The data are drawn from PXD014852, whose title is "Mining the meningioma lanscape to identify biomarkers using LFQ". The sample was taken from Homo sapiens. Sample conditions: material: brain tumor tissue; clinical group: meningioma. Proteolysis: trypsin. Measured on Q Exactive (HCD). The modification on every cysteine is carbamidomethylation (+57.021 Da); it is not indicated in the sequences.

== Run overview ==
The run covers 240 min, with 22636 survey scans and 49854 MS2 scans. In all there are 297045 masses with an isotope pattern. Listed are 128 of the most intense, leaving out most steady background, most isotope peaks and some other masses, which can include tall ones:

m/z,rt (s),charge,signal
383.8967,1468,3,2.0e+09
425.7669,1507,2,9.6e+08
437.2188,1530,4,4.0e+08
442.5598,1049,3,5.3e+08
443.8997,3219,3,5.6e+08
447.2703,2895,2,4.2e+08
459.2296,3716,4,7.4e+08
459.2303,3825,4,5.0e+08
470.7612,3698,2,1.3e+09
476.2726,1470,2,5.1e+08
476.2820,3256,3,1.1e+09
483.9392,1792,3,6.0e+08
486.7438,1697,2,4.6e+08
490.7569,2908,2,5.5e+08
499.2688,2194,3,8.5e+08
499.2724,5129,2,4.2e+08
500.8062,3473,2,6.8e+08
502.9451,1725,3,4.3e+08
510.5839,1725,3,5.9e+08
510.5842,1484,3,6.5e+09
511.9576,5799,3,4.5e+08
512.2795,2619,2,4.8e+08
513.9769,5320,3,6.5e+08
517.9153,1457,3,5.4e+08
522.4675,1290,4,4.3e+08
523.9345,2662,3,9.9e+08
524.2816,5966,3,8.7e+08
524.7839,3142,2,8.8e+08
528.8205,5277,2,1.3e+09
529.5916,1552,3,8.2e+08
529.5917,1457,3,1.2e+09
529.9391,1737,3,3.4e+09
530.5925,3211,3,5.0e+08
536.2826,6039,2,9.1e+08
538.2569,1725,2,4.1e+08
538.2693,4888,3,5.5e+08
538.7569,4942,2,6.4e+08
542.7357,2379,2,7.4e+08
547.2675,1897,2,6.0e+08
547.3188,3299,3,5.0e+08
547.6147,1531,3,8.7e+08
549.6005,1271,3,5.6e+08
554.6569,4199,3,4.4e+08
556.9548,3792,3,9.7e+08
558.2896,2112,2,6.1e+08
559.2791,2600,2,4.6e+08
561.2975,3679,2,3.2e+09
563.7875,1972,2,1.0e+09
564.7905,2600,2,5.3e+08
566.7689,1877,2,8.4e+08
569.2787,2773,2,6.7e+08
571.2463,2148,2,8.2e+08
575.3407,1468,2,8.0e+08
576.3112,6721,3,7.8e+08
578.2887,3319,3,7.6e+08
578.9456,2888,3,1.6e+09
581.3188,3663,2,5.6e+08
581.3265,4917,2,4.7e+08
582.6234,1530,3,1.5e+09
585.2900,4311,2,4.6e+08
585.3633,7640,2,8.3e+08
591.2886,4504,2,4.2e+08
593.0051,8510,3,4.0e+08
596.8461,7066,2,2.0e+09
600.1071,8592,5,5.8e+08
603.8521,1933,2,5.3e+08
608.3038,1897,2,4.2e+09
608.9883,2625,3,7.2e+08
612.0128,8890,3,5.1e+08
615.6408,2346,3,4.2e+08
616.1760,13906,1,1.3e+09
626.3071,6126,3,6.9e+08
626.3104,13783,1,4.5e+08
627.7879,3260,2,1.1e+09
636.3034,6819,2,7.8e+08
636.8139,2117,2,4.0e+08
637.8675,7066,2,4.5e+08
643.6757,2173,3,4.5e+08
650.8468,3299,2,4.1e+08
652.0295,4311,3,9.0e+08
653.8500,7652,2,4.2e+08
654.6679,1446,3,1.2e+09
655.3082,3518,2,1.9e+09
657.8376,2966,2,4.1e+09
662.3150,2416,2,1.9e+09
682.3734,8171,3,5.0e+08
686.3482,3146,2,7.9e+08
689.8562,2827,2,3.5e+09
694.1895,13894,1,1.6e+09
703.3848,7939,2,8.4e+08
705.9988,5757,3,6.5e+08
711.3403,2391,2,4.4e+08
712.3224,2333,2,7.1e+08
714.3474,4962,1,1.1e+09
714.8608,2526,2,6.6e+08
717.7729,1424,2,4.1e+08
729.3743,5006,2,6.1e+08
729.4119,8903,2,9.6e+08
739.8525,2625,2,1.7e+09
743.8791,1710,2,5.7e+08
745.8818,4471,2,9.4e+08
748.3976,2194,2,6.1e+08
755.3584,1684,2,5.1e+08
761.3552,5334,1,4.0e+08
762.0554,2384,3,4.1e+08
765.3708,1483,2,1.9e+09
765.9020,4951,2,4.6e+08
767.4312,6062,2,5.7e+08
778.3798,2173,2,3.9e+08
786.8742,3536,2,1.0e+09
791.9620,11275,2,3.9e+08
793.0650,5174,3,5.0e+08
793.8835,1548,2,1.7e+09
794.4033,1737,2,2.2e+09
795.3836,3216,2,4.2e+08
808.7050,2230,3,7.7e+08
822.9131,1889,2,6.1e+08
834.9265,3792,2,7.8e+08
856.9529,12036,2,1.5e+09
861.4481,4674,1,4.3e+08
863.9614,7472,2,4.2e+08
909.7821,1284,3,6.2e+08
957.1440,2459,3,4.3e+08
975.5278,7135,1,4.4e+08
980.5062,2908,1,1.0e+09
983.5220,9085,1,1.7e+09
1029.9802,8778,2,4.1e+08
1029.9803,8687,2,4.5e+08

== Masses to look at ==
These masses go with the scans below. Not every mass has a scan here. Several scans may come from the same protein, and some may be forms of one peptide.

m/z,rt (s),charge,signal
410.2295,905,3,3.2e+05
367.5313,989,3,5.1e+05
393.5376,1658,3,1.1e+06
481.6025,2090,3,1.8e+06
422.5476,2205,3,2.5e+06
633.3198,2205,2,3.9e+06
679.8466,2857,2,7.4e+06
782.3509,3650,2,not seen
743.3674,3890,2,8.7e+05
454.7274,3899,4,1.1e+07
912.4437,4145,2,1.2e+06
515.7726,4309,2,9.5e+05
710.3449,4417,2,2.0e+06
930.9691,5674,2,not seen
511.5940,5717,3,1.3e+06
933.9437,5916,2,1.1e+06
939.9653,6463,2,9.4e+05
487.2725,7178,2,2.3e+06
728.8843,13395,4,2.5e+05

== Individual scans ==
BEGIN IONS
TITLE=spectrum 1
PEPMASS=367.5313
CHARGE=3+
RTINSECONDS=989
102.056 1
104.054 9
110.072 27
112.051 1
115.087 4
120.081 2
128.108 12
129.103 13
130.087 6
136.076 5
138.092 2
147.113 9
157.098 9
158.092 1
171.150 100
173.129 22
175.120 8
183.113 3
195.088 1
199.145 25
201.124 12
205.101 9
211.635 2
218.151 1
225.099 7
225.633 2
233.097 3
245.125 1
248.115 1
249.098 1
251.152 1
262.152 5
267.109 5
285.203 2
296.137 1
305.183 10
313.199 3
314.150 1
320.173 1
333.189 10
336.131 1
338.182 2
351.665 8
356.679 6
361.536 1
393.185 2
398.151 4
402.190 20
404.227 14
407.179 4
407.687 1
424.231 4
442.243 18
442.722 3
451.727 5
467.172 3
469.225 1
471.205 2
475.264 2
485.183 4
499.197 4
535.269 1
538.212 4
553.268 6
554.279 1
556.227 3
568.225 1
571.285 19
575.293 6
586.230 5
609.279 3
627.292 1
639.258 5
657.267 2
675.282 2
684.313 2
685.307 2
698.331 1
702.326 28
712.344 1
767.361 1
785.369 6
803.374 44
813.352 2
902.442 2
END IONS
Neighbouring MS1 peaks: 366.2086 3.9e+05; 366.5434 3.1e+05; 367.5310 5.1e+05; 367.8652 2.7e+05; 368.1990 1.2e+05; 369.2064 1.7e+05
Assignments: y1 +K (147.113), y2 +A (218.151), y3 +S (305.183), y4 +H (442.243), y5 +E (571.285), y6 +M (702.326), y6^2 (351.665), y7 +T (803.374), y7^2 (402.190), y8 +V (902.442), y8^2 (451.727), b2 +VV (199.145), y1-H2O (129.103), y1-NH3 (130.087), y2-NH3 (201.124), y4-H2O (424.231), y6-H2O (684.313), y6-NH3 (685.307), y7-H2O (785.369), y7-H2O^2 (393.185), y8-H2O^2 (442.722), a2 (171.150), int(TM-CO) (205.101), int(HS) (225.099), int(TM) (233.097), int(EH-H2O) (249.098), int(EH) (267.109), int(HSA) (296.137), int(MEH) (398.151), int(MEHS) (485.183), int(TMEH) (499.197), immonium E (102.056), immonium M (104.054), immonium H (110.072)
Interpretation: VVVTMEHSAK
Estimated confidence: 0.99
Also possible: none in contention
Source protein: Succinyl-CoA:3-ketoacid coenzyme A transferase 1, mitochondrial (OXCT1, P55809)

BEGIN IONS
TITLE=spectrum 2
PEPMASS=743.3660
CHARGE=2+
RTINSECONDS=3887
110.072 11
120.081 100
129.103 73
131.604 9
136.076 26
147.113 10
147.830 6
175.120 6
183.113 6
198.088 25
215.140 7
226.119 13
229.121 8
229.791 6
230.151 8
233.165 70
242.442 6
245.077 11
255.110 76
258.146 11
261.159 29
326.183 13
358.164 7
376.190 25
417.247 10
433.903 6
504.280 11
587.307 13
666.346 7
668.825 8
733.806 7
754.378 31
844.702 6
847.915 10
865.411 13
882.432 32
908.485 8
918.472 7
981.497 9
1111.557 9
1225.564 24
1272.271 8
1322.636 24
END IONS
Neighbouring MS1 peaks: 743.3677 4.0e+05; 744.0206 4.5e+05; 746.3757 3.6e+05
Assignments: y1 +K (147.113), y4 +GVN (417.247), y5 +S (504.280), y7 +SY (754.378), y8 +Q (882.432), y9 +V (981.497), b2 +FL (261.159), b3 +D (376.190), b11 (1225.564), y1-H2O (129.103), y8-NH3 (865.411), a2 (233.165), int(DE) (245.077), int(LDE) (358.164), immonium F (120.081), immonium Y (136.076)
Interpretation: FLDEVQSYSGVNK
Estimated confidence: 0.99
Also possible: none in contention
Source protein: Rho GTPase-activating protein 24 (ARHGAP24, Q8N264)

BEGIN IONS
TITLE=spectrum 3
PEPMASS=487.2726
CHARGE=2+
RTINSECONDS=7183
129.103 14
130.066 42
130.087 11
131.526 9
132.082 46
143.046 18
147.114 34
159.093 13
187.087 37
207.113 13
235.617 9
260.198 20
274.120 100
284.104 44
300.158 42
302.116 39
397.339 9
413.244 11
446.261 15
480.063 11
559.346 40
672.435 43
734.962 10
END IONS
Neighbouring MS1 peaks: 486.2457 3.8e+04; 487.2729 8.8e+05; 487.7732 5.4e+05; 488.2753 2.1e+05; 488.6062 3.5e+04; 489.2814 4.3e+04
Assignments: y1 +K (147.114), y2 +I (260.198), y4 +GE (446.261), y5 +L (559.346), y6 +I (672.435), b2 +DW (302.116), y1-H2O (129.103), y1-NH3 (130.087), b2-H2O (284.104), a2 (274.120), int(LGE) (300.158), int(ILGE) (413.244), immonium W (159.093)
Interpretation: DWILGEIK
Estimated confidence: 0.99
Also possible: none in contention
Source protein: NADH dehydrogenase [ubiquinone] flavoprotein 1, mitochondrial (NDUFV1, P49821)

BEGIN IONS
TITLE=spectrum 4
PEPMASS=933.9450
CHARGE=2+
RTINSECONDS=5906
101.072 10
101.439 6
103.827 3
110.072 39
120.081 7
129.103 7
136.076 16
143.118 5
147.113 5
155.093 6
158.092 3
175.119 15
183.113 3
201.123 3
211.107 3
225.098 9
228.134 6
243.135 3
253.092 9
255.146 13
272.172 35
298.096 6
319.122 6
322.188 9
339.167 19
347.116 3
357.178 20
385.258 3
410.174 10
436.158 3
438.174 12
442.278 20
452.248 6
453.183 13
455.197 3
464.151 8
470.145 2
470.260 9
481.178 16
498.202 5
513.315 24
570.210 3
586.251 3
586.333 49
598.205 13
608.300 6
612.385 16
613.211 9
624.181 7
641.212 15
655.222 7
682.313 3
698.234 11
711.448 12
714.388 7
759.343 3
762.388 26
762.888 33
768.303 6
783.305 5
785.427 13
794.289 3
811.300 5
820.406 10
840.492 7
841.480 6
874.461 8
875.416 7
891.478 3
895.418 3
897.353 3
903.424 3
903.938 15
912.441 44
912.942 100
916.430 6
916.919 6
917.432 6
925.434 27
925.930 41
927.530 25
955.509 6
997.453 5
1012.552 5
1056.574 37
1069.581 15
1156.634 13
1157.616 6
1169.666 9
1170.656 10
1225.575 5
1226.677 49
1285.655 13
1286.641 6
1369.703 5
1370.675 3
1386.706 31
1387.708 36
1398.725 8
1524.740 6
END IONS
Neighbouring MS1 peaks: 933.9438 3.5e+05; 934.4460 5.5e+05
Assignments: y1 +R (175.119), y2 +P (272.172), y3 +I (385.258), y4 +G (442.278), y5 +A (513.315), y6 +V (612.385), y7 +V (711.448), y8 +E (840.492), y9 +S (927.530), y10 +E (1056.574), y11 +I (1169.666), y12 +G (1226.677), y13 +C (1386.706), y14^2 +H (762.388), b4 (481.178), b5 +C (641.212), b6 +G (698.234), y1-NH3 (158.092), y2-NH3 (255.146), y16-NH3^2 (875.416), b4-NH3 (464.151), b5-NH3 (624.181), b7-NH3 (794.289), b10-NH3^2 (570.210), a4 (453.183), precursor-NH3^2 (925.434), int(VAG) (228.134), int(DHCG) (470.145), immonium Q (101.072), immonium H (110.072), y14^2+i (762.888), precursor-NH3^2+i (925.930), y13+i (1387.708)
Interpretation: [Carbamyl]-GQDHCGIESEVVAGIPR
Estimated confidence: 0.90
Also possible: none in contention
Source protein: Cathepsin B (CTSB, P07858)

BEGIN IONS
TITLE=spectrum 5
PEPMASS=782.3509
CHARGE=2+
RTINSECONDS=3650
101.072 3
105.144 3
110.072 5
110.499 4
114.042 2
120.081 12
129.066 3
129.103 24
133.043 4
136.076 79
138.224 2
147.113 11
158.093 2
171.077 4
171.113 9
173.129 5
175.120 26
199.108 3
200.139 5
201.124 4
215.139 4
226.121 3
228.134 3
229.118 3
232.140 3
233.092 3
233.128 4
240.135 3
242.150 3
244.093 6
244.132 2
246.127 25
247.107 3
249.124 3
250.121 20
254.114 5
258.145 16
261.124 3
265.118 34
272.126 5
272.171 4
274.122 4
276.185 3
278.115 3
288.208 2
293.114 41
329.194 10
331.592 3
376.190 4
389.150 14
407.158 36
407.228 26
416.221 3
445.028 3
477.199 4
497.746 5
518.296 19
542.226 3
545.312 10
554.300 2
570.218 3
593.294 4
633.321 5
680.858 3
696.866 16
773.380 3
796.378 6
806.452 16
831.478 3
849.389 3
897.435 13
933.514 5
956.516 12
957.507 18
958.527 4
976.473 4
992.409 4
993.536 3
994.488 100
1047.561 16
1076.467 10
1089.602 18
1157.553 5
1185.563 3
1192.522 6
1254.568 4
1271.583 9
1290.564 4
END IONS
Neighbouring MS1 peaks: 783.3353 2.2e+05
Assignments: y1 +R (175.120), y4 +LTE (518.296), y5 +D (633.321), y6 +Y (796.378), y7 +T (897.435), y8 +P (994.488), y8^2 (497.746), y9 +Y (1157.553), y10 +N (1271.583), b2 +YE (293.114), b3 +N (407.158), b4 +Y (570.218), y1-NH3 (158.093), y8-H2O (976.473), y10-NH3 (1254.568), b3-H2O (389.150), a2 (265.118), a4 (542.226), int(PT-CO) (171.113), int(PT) (199.108), int(DL-CO) (201.124), int(LT) (215.139), int(DL) (229.118), int(YP-CO) (233.128), int(EN) (244.093), int(NY-CO) (250.121), int(YP) (261.124), int(NY) (278.115), int(PTYD) (477.199), immonium Y (136.076)
Interpretation: YENYPTYDLTER
Estimated confidence: 0.99
Also possible: none in contention
Source protein: Protein DEK (DEK, P35659)

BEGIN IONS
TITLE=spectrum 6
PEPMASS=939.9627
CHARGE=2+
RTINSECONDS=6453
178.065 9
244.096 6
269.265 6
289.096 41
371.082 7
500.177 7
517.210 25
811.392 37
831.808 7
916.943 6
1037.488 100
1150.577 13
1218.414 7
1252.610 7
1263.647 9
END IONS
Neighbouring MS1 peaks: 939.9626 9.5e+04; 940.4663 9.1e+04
Assignments: y7 (811.392), y9 +PE (1037.488), y10 +L (1150.577), y11 +L (1263.647), b2 +CQ (289.096), b4 +LD (517.210), b4-NH3 (500.177)
Interpretation: CQLDVLLPEPNCPAPR
Estimated confidence: 0.90
Also possible: none in contention
Source protein: CCN family member 3 (CCN3, P48745)

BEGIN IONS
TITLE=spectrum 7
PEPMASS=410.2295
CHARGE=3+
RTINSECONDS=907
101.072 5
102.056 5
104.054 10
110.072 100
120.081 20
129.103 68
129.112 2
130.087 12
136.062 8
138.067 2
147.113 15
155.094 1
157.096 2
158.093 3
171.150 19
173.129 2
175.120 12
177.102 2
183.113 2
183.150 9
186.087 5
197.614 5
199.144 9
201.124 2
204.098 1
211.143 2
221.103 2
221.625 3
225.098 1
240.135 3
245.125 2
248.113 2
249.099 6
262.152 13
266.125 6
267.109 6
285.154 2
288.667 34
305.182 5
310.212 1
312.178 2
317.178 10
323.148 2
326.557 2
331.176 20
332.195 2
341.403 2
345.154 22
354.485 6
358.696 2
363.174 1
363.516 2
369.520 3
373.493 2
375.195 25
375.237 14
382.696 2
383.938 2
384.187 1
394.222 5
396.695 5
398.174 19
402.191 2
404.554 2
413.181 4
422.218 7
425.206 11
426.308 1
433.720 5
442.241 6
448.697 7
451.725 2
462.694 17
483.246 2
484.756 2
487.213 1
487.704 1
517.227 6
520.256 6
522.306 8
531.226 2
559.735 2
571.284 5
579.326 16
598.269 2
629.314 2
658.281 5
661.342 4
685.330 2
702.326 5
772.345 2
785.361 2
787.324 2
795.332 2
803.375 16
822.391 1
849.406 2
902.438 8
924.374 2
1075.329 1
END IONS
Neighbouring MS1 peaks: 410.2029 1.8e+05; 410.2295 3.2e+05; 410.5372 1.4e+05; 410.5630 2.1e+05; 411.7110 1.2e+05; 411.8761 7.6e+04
Relative to scan 1, the neutral mass is about 128.09 Da heavier. Shared peaks include that scan's y3, y4, y5, y6, y7, y7^2, y8 and y8^2.
Assignments: y1 +K (147.113), y3 +SA (305.182), y4 +H (442.241), y4^2 (221.625), y5 +E (571.284), y6 +M (702.326), y7 +T (803.375), y7^2 (402.191), y8 +V (902.438), y8^2 (451.725), b4 (426.308), b7^2 +TME (394.222), y1-H2O (129.103), y1-NH3 (130.087), y2-NH3 (201.124), y7-H2O (785.361), b2-NH3 (211.143), b3-NH3 (310.212), precursor-NH3^3 (404.554), immonium E (102.056), immonium M (104.054), immonium H (110.072)
Interpretation: KVVVTMEHSAK
Estimated confidence: 0.99
Also possible: none in contention
Source protein: Succinyl-CoA:3-ketoacid coenzyme A transferase 1, mitochondrial (OXCT1, P55809)

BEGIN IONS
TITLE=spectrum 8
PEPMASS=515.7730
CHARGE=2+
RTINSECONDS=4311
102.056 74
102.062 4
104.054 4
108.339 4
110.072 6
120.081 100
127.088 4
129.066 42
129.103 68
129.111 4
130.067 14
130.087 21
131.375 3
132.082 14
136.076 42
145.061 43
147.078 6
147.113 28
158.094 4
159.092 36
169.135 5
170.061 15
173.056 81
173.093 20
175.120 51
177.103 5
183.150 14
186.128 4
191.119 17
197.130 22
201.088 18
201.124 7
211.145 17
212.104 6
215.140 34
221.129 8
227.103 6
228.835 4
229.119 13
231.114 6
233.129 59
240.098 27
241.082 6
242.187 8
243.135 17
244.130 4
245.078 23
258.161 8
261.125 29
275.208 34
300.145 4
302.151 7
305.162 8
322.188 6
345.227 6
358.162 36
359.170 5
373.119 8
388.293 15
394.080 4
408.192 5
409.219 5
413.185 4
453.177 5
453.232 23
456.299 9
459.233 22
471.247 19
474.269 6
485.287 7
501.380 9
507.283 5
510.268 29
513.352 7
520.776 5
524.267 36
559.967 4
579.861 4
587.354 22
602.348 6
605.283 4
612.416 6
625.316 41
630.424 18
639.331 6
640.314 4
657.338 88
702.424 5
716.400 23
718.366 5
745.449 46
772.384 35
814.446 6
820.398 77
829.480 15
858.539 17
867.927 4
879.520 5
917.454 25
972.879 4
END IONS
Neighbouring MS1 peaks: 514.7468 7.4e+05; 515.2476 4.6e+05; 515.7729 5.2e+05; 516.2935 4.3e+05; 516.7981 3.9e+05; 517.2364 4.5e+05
Assignments: y1 +R (175.120), y3 +AY (409.219), y4 +T (510.268), y5 +F (657.338), y6 +Y (820.398), y7 +P (917.454), y7^2 (459.233), b2 +IP (211.145), y1-NH3 (158.094), y5-H2O (639.331), y5-NH3 (640.314), a2 (183.150), int(PYF) (408.192), immonium F (120.081), immonium Y (136.076)
Interpretation: IPYFTAYR
Estimated confidence: 0.99
Also possible: none in contention
Source protein: Quinone oxidoreductase (CRYZ, Q08257)

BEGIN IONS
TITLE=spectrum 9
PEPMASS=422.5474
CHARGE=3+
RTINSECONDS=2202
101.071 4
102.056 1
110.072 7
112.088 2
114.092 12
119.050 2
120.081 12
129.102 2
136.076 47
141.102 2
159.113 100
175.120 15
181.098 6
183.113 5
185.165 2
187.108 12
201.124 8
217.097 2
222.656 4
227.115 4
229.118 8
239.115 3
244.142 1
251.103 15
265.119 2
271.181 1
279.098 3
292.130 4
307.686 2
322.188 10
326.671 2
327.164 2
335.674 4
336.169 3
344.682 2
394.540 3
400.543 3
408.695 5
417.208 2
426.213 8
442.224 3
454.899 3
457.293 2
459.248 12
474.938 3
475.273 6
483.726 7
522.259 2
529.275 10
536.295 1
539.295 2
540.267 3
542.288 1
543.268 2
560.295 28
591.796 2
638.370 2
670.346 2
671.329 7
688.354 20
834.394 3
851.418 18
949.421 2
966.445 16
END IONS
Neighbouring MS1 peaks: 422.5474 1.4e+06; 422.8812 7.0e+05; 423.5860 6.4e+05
Assignments: y1 +R (175.120), y2 +F (322.188), y3 +H (459.248), y4 +T (560.295), y5 +Q (688.354), y5^2 (344.682), y6 +Y (851.418), y6^2 (426.213), y7 +D (966.445), y7^2 (483.726), y8^2 +I (540.267), b2 +SV (187.108), y3-NH3 (442.224), y4-H2O (542.288), y4-NH3 (543.268), y5-H2O (670.346), y5-NH3 (671.329), y5-H2O^2 (335.674), y5-NH3^2 (336.169), y6-NH3 (834.394), y6-H2O^2 (417.208), y7-NH3 (949.421), a2 (159.113), int(ID-CO) (201.124), int(ID) (229.118), int(TH) (239.115), int(DY-CO) (251.103), int(DY) (279.098), int(YQ) (292.130), immonium Q (101.071), immonium H (110.072), immonium R-NH3 (112.088), immonium F (120.081), immonium Y (136.076)
Interpretation: SVIDYQTHFR
Estimated confidence: 0.99
Also possible: none in contention
Source protein: Transmembrane emp24 domain-containing protein 7 (TMED7, Q9Y3B3) (or a close relative)

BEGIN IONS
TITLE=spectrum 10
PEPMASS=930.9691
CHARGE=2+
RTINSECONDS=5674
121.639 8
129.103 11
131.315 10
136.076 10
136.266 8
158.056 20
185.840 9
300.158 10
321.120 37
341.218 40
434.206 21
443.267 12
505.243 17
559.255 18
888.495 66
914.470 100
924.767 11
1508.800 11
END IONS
Assignments: y3 +PPK (341.218), b1 +[Carbamyl]-N (158.056), b2 +Y (321.120), b3 +L (434.206), b4 +A (505.243), y1-H2O (129.103), immonium Y (136.076)
Interpretation: [Carbamyl]-NYLAWYQQKPGQPPK
Estimated confidence: 0.40
Also possible: something else (0.60)
Source protein: Immunoglobulin kappa variable 4-1 (IGKV4-1, P06312), if the peptide is right

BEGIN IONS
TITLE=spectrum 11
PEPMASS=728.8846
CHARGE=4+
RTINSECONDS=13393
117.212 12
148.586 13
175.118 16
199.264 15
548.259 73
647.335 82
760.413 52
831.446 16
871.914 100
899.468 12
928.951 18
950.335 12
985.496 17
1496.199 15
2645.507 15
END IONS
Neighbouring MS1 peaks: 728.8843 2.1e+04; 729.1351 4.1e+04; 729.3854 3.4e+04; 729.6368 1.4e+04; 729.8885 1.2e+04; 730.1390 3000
Assignments: y1 +R (175.118), y4 +NCV (548.259), y5 +V (647.335), y6 +I (760.413), y7 +A (831.446), b16^2 (871.914)
Interpretation: DIVDSIKGELSGHFEDLLLAIVNCVR
Estimated confidence: 0.60
Also possible: something else (0.40)
Source protein: Annexin A3 (ANXA3, P12429), if the peptide is right

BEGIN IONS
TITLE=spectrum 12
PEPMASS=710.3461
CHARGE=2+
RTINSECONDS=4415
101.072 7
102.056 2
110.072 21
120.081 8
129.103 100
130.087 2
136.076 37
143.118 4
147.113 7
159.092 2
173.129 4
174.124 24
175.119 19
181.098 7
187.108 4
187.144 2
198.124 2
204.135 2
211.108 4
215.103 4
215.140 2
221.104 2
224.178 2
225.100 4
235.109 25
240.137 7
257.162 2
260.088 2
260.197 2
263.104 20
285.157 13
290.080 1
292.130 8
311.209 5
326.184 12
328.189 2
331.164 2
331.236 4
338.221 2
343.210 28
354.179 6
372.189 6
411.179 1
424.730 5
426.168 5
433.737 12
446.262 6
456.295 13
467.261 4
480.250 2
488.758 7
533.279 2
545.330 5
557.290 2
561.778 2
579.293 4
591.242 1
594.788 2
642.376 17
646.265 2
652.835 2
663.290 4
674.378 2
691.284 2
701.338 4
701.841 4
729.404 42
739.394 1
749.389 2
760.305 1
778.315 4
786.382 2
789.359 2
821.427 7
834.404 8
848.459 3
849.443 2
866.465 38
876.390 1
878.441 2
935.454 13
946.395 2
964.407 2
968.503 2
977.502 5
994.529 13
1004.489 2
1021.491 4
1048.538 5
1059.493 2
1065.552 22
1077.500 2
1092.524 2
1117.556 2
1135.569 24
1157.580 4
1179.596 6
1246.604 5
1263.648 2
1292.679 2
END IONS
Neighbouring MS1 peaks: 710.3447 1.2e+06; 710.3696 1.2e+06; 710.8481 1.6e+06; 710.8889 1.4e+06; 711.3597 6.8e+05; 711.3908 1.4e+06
Assignments: y1 +R (175.119), y3 +PA (343.210), y4 +L (456.295), y5 +W (642.376), y6 +S (729.404), y7 +H (866.465), y7^2 (433.737), y8 +Q (994.529), y9 +Y (1157.580), y9^2 (579.293), y10^2 +F (652.835), b2 +DF (263.104), b3 +Y (426.168), b5 +QH (691.284), b6 +S (778.315), b7 +W (964.407), b8 +L (1077.500), y3-NH3 (326.184), y7-H2O (848.459), y7-NH3 (849.443), y7-H2O^2 (424.730), y8-NH3 (977.502), y8-H2O^2 (488.758), b6-H2O (760.305), b7-H2O (946.395), a2 (235.109), a5 (663.290), precursor-H2O^2 (701.338), precursor-NH3^2 (701.841), int(HS) (225.100), int(YQ) (292.130), int(HSW) (411.179), immonium Q (101.072), immonium H (110.072), immonium F (120.081), immonium Y (136.076), immonium W (159.092)
Interpretation: DFYQHSWLPAR
Estimated confidence: 0.99
Also possible: none in contention
Source protein: MYG1 exonuclease (MYG1, Q9HB07)

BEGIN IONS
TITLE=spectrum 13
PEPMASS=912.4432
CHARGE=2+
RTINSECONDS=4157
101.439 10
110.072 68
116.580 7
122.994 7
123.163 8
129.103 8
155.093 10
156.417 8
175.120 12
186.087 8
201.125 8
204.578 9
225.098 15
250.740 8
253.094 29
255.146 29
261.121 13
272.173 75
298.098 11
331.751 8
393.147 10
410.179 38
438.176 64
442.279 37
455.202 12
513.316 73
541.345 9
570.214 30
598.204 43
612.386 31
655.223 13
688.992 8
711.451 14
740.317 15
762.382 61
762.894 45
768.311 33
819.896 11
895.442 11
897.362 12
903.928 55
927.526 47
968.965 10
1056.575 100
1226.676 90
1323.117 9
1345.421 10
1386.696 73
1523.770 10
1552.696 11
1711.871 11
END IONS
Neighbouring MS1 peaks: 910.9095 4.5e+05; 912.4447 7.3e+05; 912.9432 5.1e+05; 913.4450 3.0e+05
Compared with scan 4, this peptide measures about 43.00 Da lighter. Recurring here: that scan's y5, y6, y7, y9, y10, y12, y13 and y14^2. Moved by the same mass: that scan's b4 to 438.176, b5 to 598.204, b6 to 655.223.
Assignments: y1 +R (175.120), y2 +P (272.173), y4 +GI (442.279), y5 +A (513.316), y6 +V (612.386), y7 +V (711.451), y9 +SE (927.526), y10 +E (1056.575), y12 +GI (1226.676), y13 +C (1386.696), y14 +H (1523.770), y14^2 (762.382), y15^2 +D (819.896), b2 +GQ (186.087), b4 +DH (438.176), b5 +C (598.204), b6 +G (655.223), b7 +I (768.311), b8 +E (897.362), b15 (1552.696), y2-NH3 (255.146), a4 (410.179), a5 (570.214), a7 (740.317), precursor-NH3^2 (903.928), int(DH-CO) (225.098), int(DH) (253.094), int(HC) (298.098), immonium H (110.072)
Interpretation: GQDHCGIESEVVAGIPR
Estimated confidence: 0.99
Also possible: none in contention
Source protein: Cathepsin B (CTSB, P07858)

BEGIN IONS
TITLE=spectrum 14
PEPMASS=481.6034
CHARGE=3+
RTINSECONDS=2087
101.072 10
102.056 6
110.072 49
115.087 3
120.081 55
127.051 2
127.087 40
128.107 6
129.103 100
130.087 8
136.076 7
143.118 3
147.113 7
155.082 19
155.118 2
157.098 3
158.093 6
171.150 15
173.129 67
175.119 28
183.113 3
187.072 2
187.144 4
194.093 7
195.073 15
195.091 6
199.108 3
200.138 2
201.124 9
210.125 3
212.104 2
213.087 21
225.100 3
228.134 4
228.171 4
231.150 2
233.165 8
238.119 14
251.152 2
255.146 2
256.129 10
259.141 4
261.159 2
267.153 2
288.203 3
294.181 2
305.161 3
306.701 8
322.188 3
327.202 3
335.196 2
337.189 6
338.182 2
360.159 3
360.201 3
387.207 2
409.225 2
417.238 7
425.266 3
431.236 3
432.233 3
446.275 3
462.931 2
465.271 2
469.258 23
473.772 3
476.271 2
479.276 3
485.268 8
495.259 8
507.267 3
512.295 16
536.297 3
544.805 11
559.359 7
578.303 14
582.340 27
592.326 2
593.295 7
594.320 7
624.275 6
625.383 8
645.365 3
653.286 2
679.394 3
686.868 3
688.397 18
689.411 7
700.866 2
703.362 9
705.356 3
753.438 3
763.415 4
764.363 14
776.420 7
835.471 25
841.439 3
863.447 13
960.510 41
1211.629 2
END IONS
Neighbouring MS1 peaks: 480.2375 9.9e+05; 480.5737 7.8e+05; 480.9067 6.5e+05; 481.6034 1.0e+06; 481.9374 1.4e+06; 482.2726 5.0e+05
Assignments: y1 +R (175.119), y2 +F (322.188), y3 +F (469.258), y4 +L (582.340), y5^2 +H (360.201), y6 +G (776.420), y7 +S (863.447), y7^2 (432.233), y8 +P (960.510), y9^2 +K (544.805), b2 +GP (155.082), b3 +T (256.129), b9^2 (431.236), y1-NH3 (158.093), y2-NH3 (305.161), y9-NH3^2 (536.297), b3-H2O (238.119), b4-H2O (337.189), a2 (127.087), a3 (228.134), immonium H (110.072), immonium F (120.081)
Interpretation: GPTVKPSGHLFFR
Estimated confidence: 0.99
Also possible: none in contention
Source protein: BRO1 domain-containing protein BROX (BROX, Q5VW32)

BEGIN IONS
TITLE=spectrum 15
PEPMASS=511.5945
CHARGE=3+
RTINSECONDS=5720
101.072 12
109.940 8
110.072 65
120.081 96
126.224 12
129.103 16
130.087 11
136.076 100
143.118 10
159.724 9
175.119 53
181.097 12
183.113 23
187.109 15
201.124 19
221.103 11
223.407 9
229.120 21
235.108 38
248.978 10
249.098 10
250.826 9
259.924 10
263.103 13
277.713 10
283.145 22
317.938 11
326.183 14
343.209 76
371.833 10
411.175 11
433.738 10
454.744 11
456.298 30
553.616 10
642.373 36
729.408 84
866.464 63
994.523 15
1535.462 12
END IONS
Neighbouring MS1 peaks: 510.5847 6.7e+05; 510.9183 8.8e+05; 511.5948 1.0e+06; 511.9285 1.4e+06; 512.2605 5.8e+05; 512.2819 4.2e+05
Compared with scan 12, the neutral mass is about 113.08 Da heavier. The peaks in common include scan 12's y1, y3, y4, y5, y6, y7, y7^2 and y8.
Assignments: y1 +R (175.119), y3 +PA (343.209), y4 +L (456.298), y5 +W (642.373), y6 +S (729.408), y7 +H (866.464), y7^2 (433.738), y8 +Q (994.523), b2 +LD (229.120), y3-NH3 (326.183), a2 (201.124), int(DF-CO) (235.108), int(DF) (263.103), int(HSW) (411.175), immonium Q (101.072), immonium H (110.072), immonium F (120.081), immonium Y (136.076)
Interpretation: LDFYQHSWLPAR
Estimated confidence: 0.99
Also possible: none in contention
Source protein: MYG1 exonuclease (MYG1, Q9HB07)

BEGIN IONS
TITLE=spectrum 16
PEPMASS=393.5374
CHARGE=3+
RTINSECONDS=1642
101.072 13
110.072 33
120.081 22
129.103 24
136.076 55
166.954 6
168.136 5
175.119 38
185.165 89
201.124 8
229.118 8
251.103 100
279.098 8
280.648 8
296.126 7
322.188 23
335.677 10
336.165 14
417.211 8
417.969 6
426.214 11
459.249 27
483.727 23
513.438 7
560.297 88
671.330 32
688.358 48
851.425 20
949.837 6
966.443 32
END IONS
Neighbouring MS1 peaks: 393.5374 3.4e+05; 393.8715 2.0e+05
Compared with scan 9, this peptide measures about 87.03 Da lighter. Shared peaks include that scan's y2, y3, y4, y5, y6, y6^2, y7 and y7^2.
Assignments: y1 +R (175.119), y2 +F (322.188), y3 +H (459.249), y4 +T (560.297), y4^2 (280.648), y5 +Q (688.358), y6 +Y (851.425), y6^2 (426.214), y7 +D (966.443), y7^2 (483.727), y5-NH3 (671.330), y5-H2O^2 (335.677), y5-NH3^2 (336.165), y6-H2O^2 (417.211), a2 (185.165), int(ID-CO) (201.124), int(ID) (229.118), int(DY-CO) (251.103), int(DY) (279.098), immonium Q (101.072), immonium H (110.072), immonium F (120.081), immonium Y (136.076)
Interpretation: VIDYQTHFR
Estimated confidence: 0.99
Also possible: none in contention
Source protein: Transmembrane emp24 domain-containing protein 7 (TMED7, Q9Y3B3) (or a close relative)

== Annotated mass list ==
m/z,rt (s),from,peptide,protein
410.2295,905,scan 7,KVVVTMEHSAK,OXCT1
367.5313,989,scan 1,VVVTMEHSAK,OXCT1
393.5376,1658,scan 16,VIDYQTHFR,TMED7 (or a close relative)
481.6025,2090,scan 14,GPTVKPSGHLFFR,BROX
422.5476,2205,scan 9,SVIDYQTHFR,TMED7 (or a close relative)
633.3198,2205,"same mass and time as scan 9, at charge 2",SVIDYQTHFR,TMED7 (or a close relative)
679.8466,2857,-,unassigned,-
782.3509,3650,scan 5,YENYPTYDLTER,DEK
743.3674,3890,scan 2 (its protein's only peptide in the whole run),FLDEVQSYSGVNK,ARHGAP24 (rests on one peptide)
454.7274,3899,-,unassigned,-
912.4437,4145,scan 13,GQDHCGIESEVVAGIPR,CTSB
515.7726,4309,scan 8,IPYFTAYR,CRYZ
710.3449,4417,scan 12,DFYQHSWLPAR,MYG1
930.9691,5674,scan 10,[Carbamyl]-NYLAWYQQKPGQPPK (only a guess),"IGKV4-1, if the peptide is right"
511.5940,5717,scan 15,LDFYQHSWLPAR,MYG1
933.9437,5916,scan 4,[Carbamyl]-GQDHCGIESEVVAGIPR,CTSB
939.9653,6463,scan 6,CQLDVLLPEPNCPAPR,CCN3
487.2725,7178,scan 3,DWILGEIK,NDUFV1
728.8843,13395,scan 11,DIVDSIKGELSGHFEDLLLAIVNCVR (uncertain),"ANXA3, if the peptide is right"

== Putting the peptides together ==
- Scans 1 and 7: 2 peptides of Succinyl-CoA:3-ketoacid coenzyme A transferase 1, mitochondrial (OXCT1, P55809). These scans cover residues 436-446 of its 520 residues.
- Scans 9 and 16: 2 peptides of Transmembrane emp24 domain-containing protein 7 (TMED7, Q9Y3B3). These scans cover residues 160-169 of its 224 residues. Each could also come from a close relative.
- Scans 12 and 15: 2 peptides of MYG1 exonuclease (MYG1, Q9HB07). These scans cover residues 232-243 of its 376 residues.